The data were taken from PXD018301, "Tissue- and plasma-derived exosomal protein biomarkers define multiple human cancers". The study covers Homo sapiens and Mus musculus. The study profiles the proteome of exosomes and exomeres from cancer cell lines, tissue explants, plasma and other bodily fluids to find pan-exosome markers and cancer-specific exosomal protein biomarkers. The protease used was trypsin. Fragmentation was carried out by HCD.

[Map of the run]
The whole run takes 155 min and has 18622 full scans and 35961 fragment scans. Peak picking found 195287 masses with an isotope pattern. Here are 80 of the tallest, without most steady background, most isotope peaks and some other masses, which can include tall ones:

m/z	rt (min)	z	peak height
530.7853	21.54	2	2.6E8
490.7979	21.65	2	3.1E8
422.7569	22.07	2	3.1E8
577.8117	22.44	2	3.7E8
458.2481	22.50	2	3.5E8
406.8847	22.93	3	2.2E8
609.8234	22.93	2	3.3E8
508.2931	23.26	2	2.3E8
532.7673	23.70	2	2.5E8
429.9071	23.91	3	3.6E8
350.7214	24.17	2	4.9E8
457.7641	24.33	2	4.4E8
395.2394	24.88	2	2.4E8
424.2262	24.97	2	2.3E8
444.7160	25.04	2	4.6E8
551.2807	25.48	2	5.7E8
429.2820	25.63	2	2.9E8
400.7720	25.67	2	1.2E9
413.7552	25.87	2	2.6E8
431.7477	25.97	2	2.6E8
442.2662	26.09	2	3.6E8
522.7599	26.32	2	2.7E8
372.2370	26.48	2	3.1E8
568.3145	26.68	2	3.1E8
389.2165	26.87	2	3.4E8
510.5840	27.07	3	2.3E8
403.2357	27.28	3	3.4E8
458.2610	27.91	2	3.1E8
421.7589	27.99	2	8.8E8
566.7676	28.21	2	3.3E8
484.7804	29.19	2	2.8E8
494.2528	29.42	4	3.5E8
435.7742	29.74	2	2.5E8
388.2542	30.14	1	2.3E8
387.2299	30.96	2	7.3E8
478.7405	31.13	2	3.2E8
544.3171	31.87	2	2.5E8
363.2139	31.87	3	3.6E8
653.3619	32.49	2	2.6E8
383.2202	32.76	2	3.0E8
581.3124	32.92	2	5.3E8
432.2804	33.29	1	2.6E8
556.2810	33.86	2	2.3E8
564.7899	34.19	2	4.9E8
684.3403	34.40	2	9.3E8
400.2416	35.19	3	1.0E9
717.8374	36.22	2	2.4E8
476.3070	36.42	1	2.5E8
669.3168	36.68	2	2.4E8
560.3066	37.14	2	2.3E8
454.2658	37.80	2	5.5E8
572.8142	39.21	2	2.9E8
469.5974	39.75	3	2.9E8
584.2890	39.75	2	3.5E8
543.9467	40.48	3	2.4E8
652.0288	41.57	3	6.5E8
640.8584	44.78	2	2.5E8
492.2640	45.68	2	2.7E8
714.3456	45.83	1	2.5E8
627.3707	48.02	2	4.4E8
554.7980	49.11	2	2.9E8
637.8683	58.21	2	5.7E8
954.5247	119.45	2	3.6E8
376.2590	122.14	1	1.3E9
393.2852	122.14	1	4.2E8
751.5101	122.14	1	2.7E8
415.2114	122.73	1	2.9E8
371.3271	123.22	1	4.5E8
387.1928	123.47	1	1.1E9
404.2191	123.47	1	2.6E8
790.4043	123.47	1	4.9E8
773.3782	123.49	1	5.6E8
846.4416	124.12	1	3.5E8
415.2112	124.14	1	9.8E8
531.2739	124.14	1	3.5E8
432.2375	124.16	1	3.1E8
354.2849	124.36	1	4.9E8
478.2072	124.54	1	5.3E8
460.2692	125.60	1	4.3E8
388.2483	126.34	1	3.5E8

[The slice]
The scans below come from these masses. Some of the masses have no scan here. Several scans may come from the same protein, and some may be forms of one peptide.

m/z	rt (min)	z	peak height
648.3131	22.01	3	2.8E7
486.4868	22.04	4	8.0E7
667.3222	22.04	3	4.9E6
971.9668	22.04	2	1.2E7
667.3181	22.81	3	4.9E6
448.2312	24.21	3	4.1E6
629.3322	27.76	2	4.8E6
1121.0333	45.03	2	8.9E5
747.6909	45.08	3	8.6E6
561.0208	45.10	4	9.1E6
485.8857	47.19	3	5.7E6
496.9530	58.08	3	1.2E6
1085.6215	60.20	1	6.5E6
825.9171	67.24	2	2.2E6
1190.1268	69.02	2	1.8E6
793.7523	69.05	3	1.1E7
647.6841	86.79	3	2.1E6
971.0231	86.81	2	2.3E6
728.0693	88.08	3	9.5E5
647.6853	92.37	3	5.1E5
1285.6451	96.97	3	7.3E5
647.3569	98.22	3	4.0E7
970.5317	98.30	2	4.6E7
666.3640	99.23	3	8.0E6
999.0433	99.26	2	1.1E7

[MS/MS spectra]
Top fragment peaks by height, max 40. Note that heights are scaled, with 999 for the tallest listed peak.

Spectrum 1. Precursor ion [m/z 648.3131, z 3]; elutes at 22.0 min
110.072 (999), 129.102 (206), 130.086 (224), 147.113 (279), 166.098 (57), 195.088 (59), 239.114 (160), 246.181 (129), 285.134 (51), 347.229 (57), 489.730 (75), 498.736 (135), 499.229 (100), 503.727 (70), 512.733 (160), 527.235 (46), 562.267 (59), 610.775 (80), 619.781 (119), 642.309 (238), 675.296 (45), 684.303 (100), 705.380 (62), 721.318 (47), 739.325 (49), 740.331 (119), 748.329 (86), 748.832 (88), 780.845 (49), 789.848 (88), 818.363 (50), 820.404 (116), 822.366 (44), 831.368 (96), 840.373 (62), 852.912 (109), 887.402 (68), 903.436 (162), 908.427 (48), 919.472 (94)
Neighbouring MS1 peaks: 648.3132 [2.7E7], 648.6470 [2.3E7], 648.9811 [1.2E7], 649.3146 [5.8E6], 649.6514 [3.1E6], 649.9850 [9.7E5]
Peptide call: HTTERDFHVDEQTTVK (99%)
Protein: Alpha-1-antiproteinase (SERPINA1, P34955, Bos taurus), a common contaminant
Assigned peaks:
110.072  imm. H
129.102  y1-H2O
130.086  y1-NH3
147.113  y1
239.114  b2
246.181  y2
285.134  internal FH
347.229  y3
499.229  internal DFHV
503.727  b8-H2O²⁺
512.733  b8²⁺
562.267  b9²⁺
610.775  b10-H2O²⁺
619.781  b10²⁺
642.309  precursor-H2O³⁺
675.296  b11-H2O²⁺
684.303  b11²⁺
705.380  y6
739.325  b12-H2O²⁺
740.331  b6
748.329  b12²⁺
748.832  b12²⁺ isotope
789.848  b13-H2O²⁺
820.404  y7
840.373  b14-H2O²⁺
852.912  y14²⁺
887.402  b7
903.436  y15²⁺
919.472  y8

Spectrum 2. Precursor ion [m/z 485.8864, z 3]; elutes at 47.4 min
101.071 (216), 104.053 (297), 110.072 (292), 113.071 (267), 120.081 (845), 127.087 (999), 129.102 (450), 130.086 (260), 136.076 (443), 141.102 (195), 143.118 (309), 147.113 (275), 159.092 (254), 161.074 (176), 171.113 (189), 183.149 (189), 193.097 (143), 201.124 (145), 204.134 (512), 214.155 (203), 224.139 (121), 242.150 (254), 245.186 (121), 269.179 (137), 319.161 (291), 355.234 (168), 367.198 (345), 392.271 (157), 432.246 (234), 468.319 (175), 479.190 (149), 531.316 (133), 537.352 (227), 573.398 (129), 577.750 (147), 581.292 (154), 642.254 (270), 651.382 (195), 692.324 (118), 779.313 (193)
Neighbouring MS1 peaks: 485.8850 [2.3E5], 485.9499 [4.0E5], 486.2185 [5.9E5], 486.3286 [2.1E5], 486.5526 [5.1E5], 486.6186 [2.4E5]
Peptide call: LGMFDLHYC(cam)D(cam)K (75%)
Protein: Alpha-1-antiproteinase (SERPINA1, P34955, Bos taurus), a common contaminant, if the peptide is right
Assigned peaks:
104.053  imm. M
110.072  imm. H
120.081  imm. F
129.102  y1-H2O
130.086  y1-NH3
136.076  imm. Y
143.118  a2
147.113  y1
171.113  b2
319.161  y2
479.190  y3
577.750  y8²⁺
642.254  y4
779.313  y5

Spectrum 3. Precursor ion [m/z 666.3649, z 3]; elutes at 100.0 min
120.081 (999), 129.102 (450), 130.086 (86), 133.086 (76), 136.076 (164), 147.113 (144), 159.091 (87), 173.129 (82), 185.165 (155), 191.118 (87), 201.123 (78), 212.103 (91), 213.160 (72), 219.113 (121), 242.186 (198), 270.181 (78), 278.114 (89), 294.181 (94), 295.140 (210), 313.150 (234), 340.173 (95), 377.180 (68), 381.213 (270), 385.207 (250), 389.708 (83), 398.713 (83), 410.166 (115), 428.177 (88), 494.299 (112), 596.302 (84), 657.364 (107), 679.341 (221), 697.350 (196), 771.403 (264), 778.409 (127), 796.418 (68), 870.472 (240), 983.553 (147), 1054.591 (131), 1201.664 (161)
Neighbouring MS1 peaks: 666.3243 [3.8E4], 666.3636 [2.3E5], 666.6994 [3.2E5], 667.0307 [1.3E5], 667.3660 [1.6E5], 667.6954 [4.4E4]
Peptide call: (cam)-VLDPNTVFALVNYISFK (60%); VLD(cam)PNTVFALVNYISFK (10%)
Localization is not certain.
Protein: Alpha-1-antiproteinase (SERPINA1, P34955, Bos taurus), a common contaminant, if the peptide is right
Assigned peaks (first sequence):
120.081  imm. F
129.102  a1
130.086  y1-NH3
136.076  imm. Y
147.113  y1
173.129  internal TV-CO
185.165  internal LV-CO
191.118  internal FA-CO
201.123  internal TV
212.103  internal PN
213.160  internal LV
219.113  internal FA
242.186  a2
270.181  b2
278.114  internal NY
294.181  y2
295.140  internal PNT-H2O
313.150  internal PNT
377.180  internal VNY
381.213  y3
385.207  b3
428.177  internal DPNT
494.299  y4
596.302  b5
657.364  y5
679.341  b6-H2O
697.350  b6
771.403  y6
778.409  b7-H2O
796.418  b7
870.472  y7
983.553  y8
1054.591  y9
1201.664  y10

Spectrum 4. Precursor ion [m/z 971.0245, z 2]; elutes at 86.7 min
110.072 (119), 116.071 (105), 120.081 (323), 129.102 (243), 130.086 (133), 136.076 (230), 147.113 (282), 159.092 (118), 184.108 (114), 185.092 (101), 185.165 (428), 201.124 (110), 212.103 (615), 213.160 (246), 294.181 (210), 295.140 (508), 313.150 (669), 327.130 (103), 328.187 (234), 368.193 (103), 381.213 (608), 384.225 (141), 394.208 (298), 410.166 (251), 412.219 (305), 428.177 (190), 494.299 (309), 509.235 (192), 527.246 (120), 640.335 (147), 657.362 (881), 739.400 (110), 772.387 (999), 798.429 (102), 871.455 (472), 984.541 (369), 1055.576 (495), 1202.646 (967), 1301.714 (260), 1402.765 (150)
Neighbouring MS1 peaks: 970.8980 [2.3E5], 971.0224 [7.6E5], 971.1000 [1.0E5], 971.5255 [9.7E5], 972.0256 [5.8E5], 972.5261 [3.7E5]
Peptide call: VLDPNTVFALVN(deam)YISFK (99%)
Protein: Alpha-1-antiproteinase (SERPINA1, P34955, Bos taurus), a common contaminant
Assigned peaks:
120.081  imm. F
129.102  y1-H2O
130.086  y1-NH3
136.076  imm. Y
147.113  y1
184.108  internal PN-CO
185.165  a2
201.124  internal TV
212.103  internal PN
213.160  b2
294.181  y2
295.140  internal PNT-H2O
313.150  internal PNT
327.130  internal DPN
328.187  b3
381.213  y3
412.219  internal PNTV
428.177  internal DPNT
494.299  y4
640.335  b6
657.362  y5
739.400  b7
772.387  y6
798.429  y14-H2O²⁺
871.455  y7
984.541  y8
1055.576  y9
1202.646  y10
1301.714  y11
1402.765  y12

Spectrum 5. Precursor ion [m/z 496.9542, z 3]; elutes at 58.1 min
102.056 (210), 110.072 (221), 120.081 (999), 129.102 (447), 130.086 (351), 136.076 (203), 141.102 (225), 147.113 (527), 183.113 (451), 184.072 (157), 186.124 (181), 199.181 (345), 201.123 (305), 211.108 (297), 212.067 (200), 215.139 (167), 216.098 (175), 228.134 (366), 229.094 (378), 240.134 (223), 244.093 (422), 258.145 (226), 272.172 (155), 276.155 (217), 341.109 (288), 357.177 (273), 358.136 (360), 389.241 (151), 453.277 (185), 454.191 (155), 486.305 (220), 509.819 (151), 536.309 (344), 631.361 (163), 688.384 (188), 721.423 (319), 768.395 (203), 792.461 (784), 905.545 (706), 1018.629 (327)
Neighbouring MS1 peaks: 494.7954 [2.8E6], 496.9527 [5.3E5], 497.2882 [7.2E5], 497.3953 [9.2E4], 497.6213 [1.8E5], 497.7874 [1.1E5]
Peptide call: LNNELLAK(cam)FLEK (90%)
Protein: Alpha-1-antiproteinase (SERPINA1, P34955, Bos taurus), a common contaminant
Assigned peaks:
102.056  imm. E
120.081  imm. F
129.102  y1-H2O
130.086  y1-NH3
147.113  y1
211.108  b2-NH3
216.098  internal NE-CO
228.134  b2
229.094  internal NN
244.093  internal NE
258.145  y2-H2O
276.155  y2
357.177  internal NEL
358.136  internal NNE
389.241  y3
453.277  y7²⁺
454.191  b4-NH3
509.819  y8²⁺
536.309  y4
631.361  y10²⁺
688.384  y11²⁺
721.423  y5
792.461  y6
905.545  y7
1018.629  y8

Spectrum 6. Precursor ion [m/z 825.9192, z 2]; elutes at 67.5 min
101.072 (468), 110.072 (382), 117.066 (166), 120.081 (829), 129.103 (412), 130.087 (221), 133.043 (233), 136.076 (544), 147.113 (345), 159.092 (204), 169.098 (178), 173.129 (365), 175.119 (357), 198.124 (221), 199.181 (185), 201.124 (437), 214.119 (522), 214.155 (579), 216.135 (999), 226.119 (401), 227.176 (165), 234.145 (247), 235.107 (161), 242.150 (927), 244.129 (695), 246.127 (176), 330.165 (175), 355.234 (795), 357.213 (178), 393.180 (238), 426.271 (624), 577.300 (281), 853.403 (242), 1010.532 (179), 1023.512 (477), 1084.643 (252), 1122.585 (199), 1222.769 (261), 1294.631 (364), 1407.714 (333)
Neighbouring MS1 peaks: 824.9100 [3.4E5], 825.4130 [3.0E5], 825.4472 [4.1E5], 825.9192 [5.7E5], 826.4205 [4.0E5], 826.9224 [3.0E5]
Peptide call: (cam)-SVLGDVGITEVFSDR (35%)
Protein: Alpha-1-antiproteinase (SERPINA1, P34955, Bos taurus), a common contaminant, if the peptide is right
Assigned peaks:
117.066  a1
120.081  imm. F
175.119  y1
216.135  a2
226.119  b2-H2O
244.129  b2
330.165  internal TEV
357.213  b3
853.403  y7
1023.512  y9
1122.585  y10
1294.631  y12
1407.714  y13

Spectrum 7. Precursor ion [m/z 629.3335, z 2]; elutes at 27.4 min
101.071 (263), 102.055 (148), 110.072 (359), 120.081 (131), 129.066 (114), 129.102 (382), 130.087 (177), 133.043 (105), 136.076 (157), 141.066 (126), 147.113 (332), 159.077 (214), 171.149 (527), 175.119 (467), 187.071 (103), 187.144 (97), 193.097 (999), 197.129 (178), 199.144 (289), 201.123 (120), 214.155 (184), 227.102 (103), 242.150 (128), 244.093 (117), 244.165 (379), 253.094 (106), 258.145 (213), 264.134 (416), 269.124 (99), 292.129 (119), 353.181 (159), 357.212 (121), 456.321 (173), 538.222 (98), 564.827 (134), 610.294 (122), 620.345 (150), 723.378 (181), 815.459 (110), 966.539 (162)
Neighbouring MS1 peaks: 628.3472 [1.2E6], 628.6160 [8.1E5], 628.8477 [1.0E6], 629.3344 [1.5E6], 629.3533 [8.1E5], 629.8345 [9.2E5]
Peptide call: (cam)-YASSANLHLPK (40%)
Protein: Alpha-1-antiproteinase (SERPINA1, P34955, Bos taurus), a common contaminant, if the peptide is right
Assigned peaks:
110.072  imm. H
129.102  y1-H2O
130.087  y1-NH3
136.076  imm. Y
147.113  y1
193.097  a1
244.165  y2
264.134  a2
292.129  b2
966.539  y9

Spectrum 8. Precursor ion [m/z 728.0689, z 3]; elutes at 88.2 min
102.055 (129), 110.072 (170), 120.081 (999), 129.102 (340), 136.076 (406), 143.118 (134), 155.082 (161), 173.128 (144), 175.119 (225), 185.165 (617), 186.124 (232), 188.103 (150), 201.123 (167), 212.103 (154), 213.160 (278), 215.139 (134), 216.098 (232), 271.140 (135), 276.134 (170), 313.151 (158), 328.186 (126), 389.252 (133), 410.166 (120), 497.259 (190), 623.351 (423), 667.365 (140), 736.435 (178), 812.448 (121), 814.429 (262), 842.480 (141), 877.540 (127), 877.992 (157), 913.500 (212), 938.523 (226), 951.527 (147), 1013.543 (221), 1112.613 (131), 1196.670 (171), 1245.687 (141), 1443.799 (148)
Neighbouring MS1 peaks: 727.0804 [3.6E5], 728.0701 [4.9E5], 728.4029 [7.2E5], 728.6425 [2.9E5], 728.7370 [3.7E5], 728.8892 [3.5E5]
Peptide call: VLDPNTVFALVNYISFK(cam)GK (40%)
Protein: Alpha-1-antiproteinase (SERPINA1, P34955, Bos taurus), a common contaminant, if the peptide is right
Assigned peaks:
120.081  imm. F
129.102  y1-H2O
136.076  imm. Y
173.128  internal TV-CO
185.165  a2
186.124  y2-H2O
188.103  internal NT-CO
201.123  internal TV
212.103  internal PN
213.160  b2
216.098  internal NT
313.151  internal PNT
328.186  b3
389.252  y3
623.351  y5
736.435  y6
1013.543  y8
1112.613  y9
1443.799  y12

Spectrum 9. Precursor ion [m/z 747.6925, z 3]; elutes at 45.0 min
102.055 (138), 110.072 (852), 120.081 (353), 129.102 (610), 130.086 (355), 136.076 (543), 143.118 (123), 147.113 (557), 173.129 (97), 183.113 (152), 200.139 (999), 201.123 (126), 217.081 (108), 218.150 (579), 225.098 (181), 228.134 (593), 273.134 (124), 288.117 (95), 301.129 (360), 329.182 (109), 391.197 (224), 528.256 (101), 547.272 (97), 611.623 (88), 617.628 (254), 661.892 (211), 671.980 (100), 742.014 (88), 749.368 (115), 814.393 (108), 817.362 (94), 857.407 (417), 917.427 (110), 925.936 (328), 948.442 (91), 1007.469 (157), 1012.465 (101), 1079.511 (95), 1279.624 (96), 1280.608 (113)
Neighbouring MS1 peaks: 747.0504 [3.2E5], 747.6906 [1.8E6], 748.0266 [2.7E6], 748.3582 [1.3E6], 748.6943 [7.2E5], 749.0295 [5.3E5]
Peptide call: NLYHSEAFSINFRDAEEAK (99%)
Protein: Alpha-1-antiproteinase (SERPINA1, P34955, Bos taurus), a common contaminant
Assigned peaks:
102.055  imm. E
110.072  imm. H
120.081  imm. F
129.102  y1-H2O
130.086  y1-NH3
136.076  imm. Y
147.113  y1
200.139  a2
201.123  y2-NH3
217.081  internal SE
218.150  y2
225.098  internal HS
228.134  b2
273.134  internal YH-CO
288.117  internal SEA
301.129  internal YH
329.182  y3-H2O
391.197  b3
528.256  b4
547.272  y5
617.628  y16³⁺
671.980  y17³⁺
742.014  precursor-NH3³⁺
749.368  y13²⁺
857.407  y15²⁺
917.427  y16-NH3²⁺
925.936  y16²⁺
948.442  y8-NH3
1007.469  y17²⁺
1012.465  b17²⁺
1079.511  y9
1279.624  y11

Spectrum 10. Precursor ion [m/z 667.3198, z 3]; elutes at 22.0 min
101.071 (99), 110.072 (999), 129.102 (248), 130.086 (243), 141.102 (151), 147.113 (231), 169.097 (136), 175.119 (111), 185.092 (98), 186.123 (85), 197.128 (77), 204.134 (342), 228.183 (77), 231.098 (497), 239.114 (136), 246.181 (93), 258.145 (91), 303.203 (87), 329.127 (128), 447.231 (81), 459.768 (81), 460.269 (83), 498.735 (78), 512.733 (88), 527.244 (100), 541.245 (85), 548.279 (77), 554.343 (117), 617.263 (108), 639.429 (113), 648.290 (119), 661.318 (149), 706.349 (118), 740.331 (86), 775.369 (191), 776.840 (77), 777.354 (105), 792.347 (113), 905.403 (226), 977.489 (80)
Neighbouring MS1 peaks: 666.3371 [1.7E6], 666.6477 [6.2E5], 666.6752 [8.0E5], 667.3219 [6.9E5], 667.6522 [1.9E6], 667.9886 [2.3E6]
Peptide call: HTTERDFH(cam)VDEQTTVK (25%); HTTERDFHVD(cam)EQTTVK (10%)
Localization is not certain.
Protein: Alpha-1-antiproteinase (SERPINA1, P34955, Bos taurus), a common contaminant, if the peptide is right
Assigned peaks (first sequence):
101.071  imm. Q
110.072  imm. H
129.102  y1-H2O
130.086  y1-NH3
147.113  y1
239.114  b2
246.181  y2
541.245  b8²⁺
548.279  y9-H2O²⁺
648.290  b10²⁺
661.318  precursor-H2O³⁺
740.331  b6
776.840  b12²⁺

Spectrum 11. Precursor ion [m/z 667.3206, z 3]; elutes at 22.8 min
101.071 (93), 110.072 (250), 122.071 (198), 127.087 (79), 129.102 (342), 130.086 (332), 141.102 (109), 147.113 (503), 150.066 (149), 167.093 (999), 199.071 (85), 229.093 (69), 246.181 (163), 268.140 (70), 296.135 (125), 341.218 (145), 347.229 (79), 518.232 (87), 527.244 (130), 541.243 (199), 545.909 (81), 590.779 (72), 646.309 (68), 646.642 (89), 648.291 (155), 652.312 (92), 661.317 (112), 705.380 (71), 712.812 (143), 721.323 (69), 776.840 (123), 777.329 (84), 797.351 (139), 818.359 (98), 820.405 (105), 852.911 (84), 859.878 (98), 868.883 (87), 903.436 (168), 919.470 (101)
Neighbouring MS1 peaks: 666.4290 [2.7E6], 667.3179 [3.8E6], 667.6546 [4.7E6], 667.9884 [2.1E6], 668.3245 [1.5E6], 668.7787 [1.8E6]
Against scan 1, the neutral mass is about 57.02 Da heavier. The peaks in common include scan 1's y1, y2, y3, y6, y7, y8, y14²⁺ and y15²⁺. Shifted by that mass, divided by the ion's charge: that scan's b2 to 296.135, b6 to 797.351, b8²⁺ to 541.243, b9²⁺ to 590.779, b10²⁺ to 648.291.
Peptide call: (cam)-HTTERDFHVDEQTTVK (50%); H(cam)TTERDFHVDEQTTVK (40%)
Localization is not certain.
Protein: Alpha-1-antiproteinase (SERPINA1, P34955, Bos taurus), a common contaminant
Assigned peaks (first sequence):
101.071  imm. Q
110.072  imm. H
129.102  y1-H2O
130.086  y1-NH3
147.113  y1
167.093  a1
246.181  y2
268.140  a2
296.135  b2
347.229  y3
541.243  b8²⁺
590.779  b9²⁺
648.291  b10²⁺
661.317  precursor-H2O³⁺
705.380  y6
712.812  b11²⁺
776.840  b12²⁺
797.351  b6
818.359  b13-H2O²⁺
820.405  y7
852.911  y14²⁺
868.883  b14-H2O²⁺
903.436  y15²⁺
919.470  y8

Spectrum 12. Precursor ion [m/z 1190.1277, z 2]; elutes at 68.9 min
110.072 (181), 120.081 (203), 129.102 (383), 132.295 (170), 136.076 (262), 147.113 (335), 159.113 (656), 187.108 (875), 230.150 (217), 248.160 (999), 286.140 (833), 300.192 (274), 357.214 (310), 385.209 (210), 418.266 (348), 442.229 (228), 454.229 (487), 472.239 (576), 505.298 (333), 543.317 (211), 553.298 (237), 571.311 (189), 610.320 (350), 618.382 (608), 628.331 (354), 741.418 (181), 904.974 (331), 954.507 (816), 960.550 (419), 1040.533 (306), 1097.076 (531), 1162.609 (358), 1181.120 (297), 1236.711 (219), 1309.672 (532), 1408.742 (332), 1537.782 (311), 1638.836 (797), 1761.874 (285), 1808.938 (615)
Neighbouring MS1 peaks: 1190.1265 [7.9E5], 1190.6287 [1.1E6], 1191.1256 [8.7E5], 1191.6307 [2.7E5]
Peptide call: SVLGDVGITEVFSDRADLSGITK (99%)
Protein: Alpha-1-antiproteinase (SERPINA1, P34955, Bos taurus), a common contaminant
Assigned peaks:
120.081  imm. F
129.102  y1-H2O
147.113  y1
159.113  a2
187.108  b2
230.150  y2-H2O
248.160  y2
286.140  internal LGD
300.192  b3
357.214  b4
385.209  internal VLGD
418.266  y4
454.229  b5-H2O
472.239  b5
505.298  y5
543.317  a6
553.298  b6-H2O
571.311  b6
610.320  b7-H2O
618.382  y6
628.331  b7
741.418  b8
904.974  y17²⁺
954.507  y18²⁺
960.550  y9
1040.533  y20²⁺
1097.076  y21²⁺
1162.609  y11
1181.120  precursor-H2O²⁺
1309.672  y12
1408.742  y13
1537.782  y14
1638.836  y15
1761.874  b17
1808.938  y17

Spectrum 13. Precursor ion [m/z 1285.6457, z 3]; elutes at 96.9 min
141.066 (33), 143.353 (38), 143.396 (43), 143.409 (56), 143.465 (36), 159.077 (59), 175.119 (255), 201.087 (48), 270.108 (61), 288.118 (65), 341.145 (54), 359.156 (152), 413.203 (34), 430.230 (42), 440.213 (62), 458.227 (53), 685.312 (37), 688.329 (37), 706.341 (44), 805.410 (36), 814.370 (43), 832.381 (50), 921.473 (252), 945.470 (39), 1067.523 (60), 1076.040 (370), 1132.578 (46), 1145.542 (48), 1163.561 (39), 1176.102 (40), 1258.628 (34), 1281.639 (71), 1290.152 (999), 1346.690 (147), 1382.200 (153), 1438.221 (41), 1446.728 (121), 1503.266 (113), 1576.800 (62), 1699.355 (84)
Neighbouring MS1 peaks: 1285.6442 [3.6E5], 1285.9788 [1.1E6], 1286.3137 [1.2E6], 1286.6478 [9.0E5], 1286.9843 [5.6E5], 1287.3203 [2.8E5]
Peptide call: GTEAVGSTFLEAIPMSLPPDVEFNRPFLC(cam)ILYDR (90%)
Protein: Alpha-1-antiproteinase (SERPINA1, P34955, Bos taurus), a common contaminant
Assigned peaks:
141.066  b2-H2O
159.077  b2
175.119  y1
201.087  internal EA
270.108  b3-H2O
288.118  b3
341.145  b4-H2O
359.156  b4
430.230  a5
440.213  b5-H2O
458.227  b5
685.312  b8-H2O
832.381  b9-H2O
921.473  y14²⁺
945.470  b10-H2O
1067.523  y17-NH3²⁺
1076.040  y17²⁺
1132.578  y18²⁺
1145.542  b12-H2O
1163.561  b12
1176.102  y19²⁺
1258.628  b13-H2O
1281.639  y21-NH3²⁺
1290.152  y21²⁺
1346.690  y22²⁺
1382.200  y23²⁺
1438.221  y24-NH3²⁺
1446.728  y24²⁺
1503.266  y25²⁺
1576.800  y26²⁺
1699.355  y29²⁺

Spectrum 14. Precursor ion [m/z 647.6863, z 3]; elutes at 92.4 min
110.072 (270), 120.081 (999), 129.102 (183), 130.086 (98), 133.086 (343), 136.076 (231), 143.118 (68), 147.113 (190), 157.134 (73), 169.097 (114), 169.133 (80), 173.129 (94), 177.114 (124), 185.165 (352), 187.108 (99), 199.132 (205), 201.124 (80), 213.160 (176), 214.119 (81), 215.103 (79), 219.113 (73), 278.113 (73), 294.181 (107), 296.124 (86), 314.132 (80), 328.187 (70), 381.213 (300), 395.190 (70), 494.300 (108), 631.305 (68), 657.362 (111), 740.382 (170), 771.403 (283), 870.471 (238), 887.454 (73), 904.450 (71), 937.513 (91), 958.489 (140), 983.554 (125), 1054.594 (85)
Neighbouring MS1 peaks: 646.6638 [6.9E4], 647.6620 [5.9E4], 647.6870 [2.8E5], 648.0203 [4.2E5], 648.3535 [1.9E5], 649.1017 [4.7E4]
Same neutral mass as scan 4, at another charge, but 6 min later. A modification may sit on another residue here, which would move the fragments between the two sites. Shared peaks include scan 4's b2, b3, y1, y2, y3, y4 and y5.
Peptide call: VLDPN(deam)TVFALVNYISFK (95%)
Protein: Alpha-1-antiproteinase (SERPINA1, P34955, Bos taurus), a common contaminant
Assigned peaks:
120.081  imm. F
129.102  y1-H2O
130.086  y1-NH3
136.076  imm. Y
147.113  y1
173.129  internal TV-CO
185.165  a2
201.124  internal TV
213.160  b2
214.119  internal VN
219.113  internal FA
278.113  internal NY
294.181  y2
296.124  internal PN(deam)T-H2O
314.132  internal PN(deam)T
328.187  b3
381.213  y3
494.300  y4
631.305  internal PN(deam)TVFA
657.362  y5
740.382  b7
771.403  y6
870.471  y7
887.454  b8
958.489  b9
983.554  y8
1054.594  y9

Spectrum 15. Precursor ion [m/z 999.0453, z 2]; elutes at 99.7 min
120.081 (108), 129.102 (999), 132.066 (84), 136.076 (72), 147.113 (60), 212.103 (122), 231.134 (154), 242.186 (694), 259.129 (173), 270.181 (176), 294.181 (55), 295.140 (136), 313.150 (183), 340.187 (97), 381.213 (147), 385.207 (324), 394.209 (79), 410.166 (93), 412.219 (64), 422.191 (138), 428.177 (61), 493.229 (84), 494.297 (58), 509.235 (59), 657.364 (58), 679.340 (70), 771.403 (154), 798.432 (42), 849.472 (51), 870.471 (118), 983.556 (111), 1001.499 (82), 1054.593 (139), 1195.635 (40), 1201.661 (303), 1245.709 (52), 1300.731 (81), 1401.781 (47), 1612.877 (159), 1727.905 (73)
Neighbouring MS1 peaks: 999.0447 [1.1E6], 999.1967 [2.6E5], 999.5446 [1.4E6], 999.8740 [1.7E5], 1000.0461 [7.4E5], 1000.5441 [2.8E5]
Compared with scan 14, the neutral mass is about 56.04 Da heavier. The peaks in common include that scan's y2, y3, y4, y5, y6, y7, y8 and y9.
Peptide call: (cam)-VLDPNTVFALVNYISFK (70%)
Protein: Alpha-1-antiproteinase (SERPINA1, P34955, Bos taurus), a common contaminant, if the peptide is right
Assigned peaks:
120.081  imm. F
129.102  a1
136.076  imm. Y
147.113  y1
212.103  internal PN
242.186  a2
270.181  b2
294.181  y2
295.140  internal PNT-H2O
313.150  internal PNT
381.213  y3
385.207  b3
412.219  internal PNTV
428.177  internal DPNT
494.297  y4
657.364  y5
679.340  b6-H2O
771.403  y6
798.432  y14-NH3²⁺
870.471  y7
983.556  y8
1054.593  y9
1201.661  y10
1300.731  y11
1401.781  y12
1612.877  y14
1727.905  y15

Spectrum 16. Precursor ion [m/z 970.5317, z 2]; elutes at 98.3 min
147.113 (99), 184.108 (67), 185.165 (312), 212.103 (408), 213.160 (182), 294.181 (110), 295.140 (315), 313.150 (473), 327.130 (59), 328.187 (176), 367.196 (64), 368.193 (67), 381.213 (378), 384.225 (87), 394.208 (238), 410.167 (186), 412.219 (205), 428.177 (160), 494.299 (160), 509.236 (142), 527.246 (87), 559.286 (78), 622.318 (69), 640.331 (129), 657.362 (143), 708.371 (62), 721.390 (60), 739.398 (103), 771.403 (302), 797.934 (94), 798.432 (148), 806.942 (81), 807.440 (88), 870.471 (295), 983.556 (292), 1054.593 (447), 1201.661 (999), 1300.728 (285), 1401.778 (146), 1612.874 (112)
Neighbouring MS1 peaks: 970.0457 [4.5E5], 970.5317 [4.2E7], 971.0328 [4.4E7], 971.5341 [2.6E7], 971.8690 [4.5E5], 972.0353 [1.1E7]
Compared with scan 4, this peptide measures about 0.99 Da lighter. Shared peaks include that scan's b3, b6, b7, y1, y2, y3, y4 and y5. Moved by the same mass: that scan's y6 to 771.403, y7 to 870.471, y8 to 983.556, y9 to 1054.593, y10 to 1201.661.
Peptide call: VLDPNTVFALVNYISFK (99%)
Protein: Alpha-1-antiproteinase (SERPINA1, P34955, Bos taurus), a common contaminant
Assigned peaks:
147.113  y1
184.108  internal PN-CO
185.165  a2
212.103  internal PN
213.160  b2
294.181  y2
295.140  internal PNT-H2O
313.150  internal PNT
327.130  internal DPN
328.187  b3
381.213  y3
412.219  internal PNTV
428.177  internal DPNT
494.299  y4
559.286  internal PNTVF
622.318  b6-H2O
640.331  b6
657.362  y5
721.390  b7-H2O
739.398  b7
771.403  y6
797.934  y14-H2O²⁺
798.432  y14-NH3²⁺
806.942  y14²⁺
807.440  y14²⁺ isotope
870.471  y7
983.556  y8
1054.593  y9
1201.661  y10
1300.728  y11
1401.778  y12
1612.874  y14

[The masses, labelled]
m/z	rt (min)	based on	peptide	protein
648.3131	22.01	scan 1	HTTERDFHVDEQTTVK	SERPINA1 of Bos taurus, a contaminant
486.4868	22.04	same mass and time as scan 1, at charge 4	HTTERDFHVDEQTTVK	SERPINA1 of Bos taurus, a contaminant
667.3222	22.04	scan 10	HTTERDFH(cam)VDEQTTVK (only a guess)	SERPINA1 of Bos taurus, a contaminant, if the peptide is right
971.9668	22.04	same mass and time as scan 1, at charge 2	HTTERDFHVDEQTTVK	SERPINA1 of Bos taurus, a contaminant
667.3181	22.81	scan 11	(cam)-HTTERDFHVDEQTTVK (site uncertain)	SERPINA1 of Bos taurus, a contaminant
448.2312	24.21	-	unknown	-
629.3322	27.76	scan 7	(cam)-YASSANLHLPK (only a guess)	SERPINA1 of Bos taurus, a contaminant, if the peptide is right
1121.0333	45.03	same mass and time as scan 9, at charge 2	NLYHSEAFSINFRDAEEAK	SERPINA1 of Bos taurus, a contaminant
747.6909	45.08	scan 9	NLYHSEAFSINFRDAEEAK	SERPINA1 of Bos taurus, a contaminant
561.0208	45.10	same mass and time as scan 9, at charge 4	NLYHSEAFSINFRDAEEAK	SERPINA1 of Bos taurus, a contaminant
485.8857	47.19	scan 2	LGMFDLHYC(cam)D(cam)K (uncertain)	SERPINA1 of Bos taurus, a contaminant, if the peptide is right
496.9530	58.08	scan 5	LNNELLAK(cam)FLEK	SERPINA1 of Bos taurus, a contaminant
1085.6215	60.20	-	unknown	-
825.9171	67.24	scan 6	(cam)-SVLGDVGITEVFSDR (only a guess)	SERPINA1 of Bos taurus, a contaminant, if the peptide is right
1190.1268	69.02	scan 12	SVLGDVGITEVFSDRADLSGITK	SERPINA1 of Bos taurus, a contaminant
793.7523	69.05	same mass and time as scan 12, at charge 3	SVLGDVGITEVFSDRADLSGITK	SERPINA1 of Bos taurus, a contaminant
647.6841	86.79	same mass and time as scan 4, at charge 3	VLDPNTVFALVN(deam)YISFK	SERPINA1 of Bos taurus, a contaminant
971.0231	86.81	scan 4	VLDPNTVFALVN(deam)YISFK	SERPINA1 of Bos taurus, a contaminant
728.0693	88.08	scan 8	VLDPNTVFALVNYISFK(cam)GK (only a guess)	SERPINA1 of Bos taurus, a contaminant, if the peptide is right
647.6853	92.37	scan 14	VLDPN(deam)TVFALVNYISFK	SERPINA1 of Bos taurus, a contaminant
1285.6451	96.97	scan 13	GTEAVGSTFLEAIPMSLPPDVEFNRPFLC(cam)ILYDR	SERPINA1 of Bos taurus, a contaminant
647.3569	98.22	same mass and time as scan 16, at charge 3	VLDPNTVFALVNYISFK	SERPINA1 of Bos taurus, a contaminant
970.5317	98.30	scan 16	VLDPNTVFALVNYISFK	SERPINA1 of Bos taurus, a contaminant
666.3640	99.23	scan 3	(cam)-VLDPNTVFALVNYISFK (uncertain)	SERPINA1 of Bos taurus, a contaminant, if the peptide is right
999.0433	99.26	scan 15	(cam)-VLDPNTVFALVNYISFK (uncertain)	SERPINA1 of Bos taurus, a contaminant, if the peptide is right

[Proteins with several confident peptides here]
- Scans 1, 4, 5, 9, 11, 12, 13, 14 and 16: 6 peptides of Alpha-1-antiproteinase (SERPINA1, P34955, Bos taurus), a common contaminant. These scans cover residues 158-176, 197-213, 224-239, 289-300, 323-345 and 366-399 of its 416 residues. Scans 2, 3, 6, 7, 8, 10 and 15 may belong here too.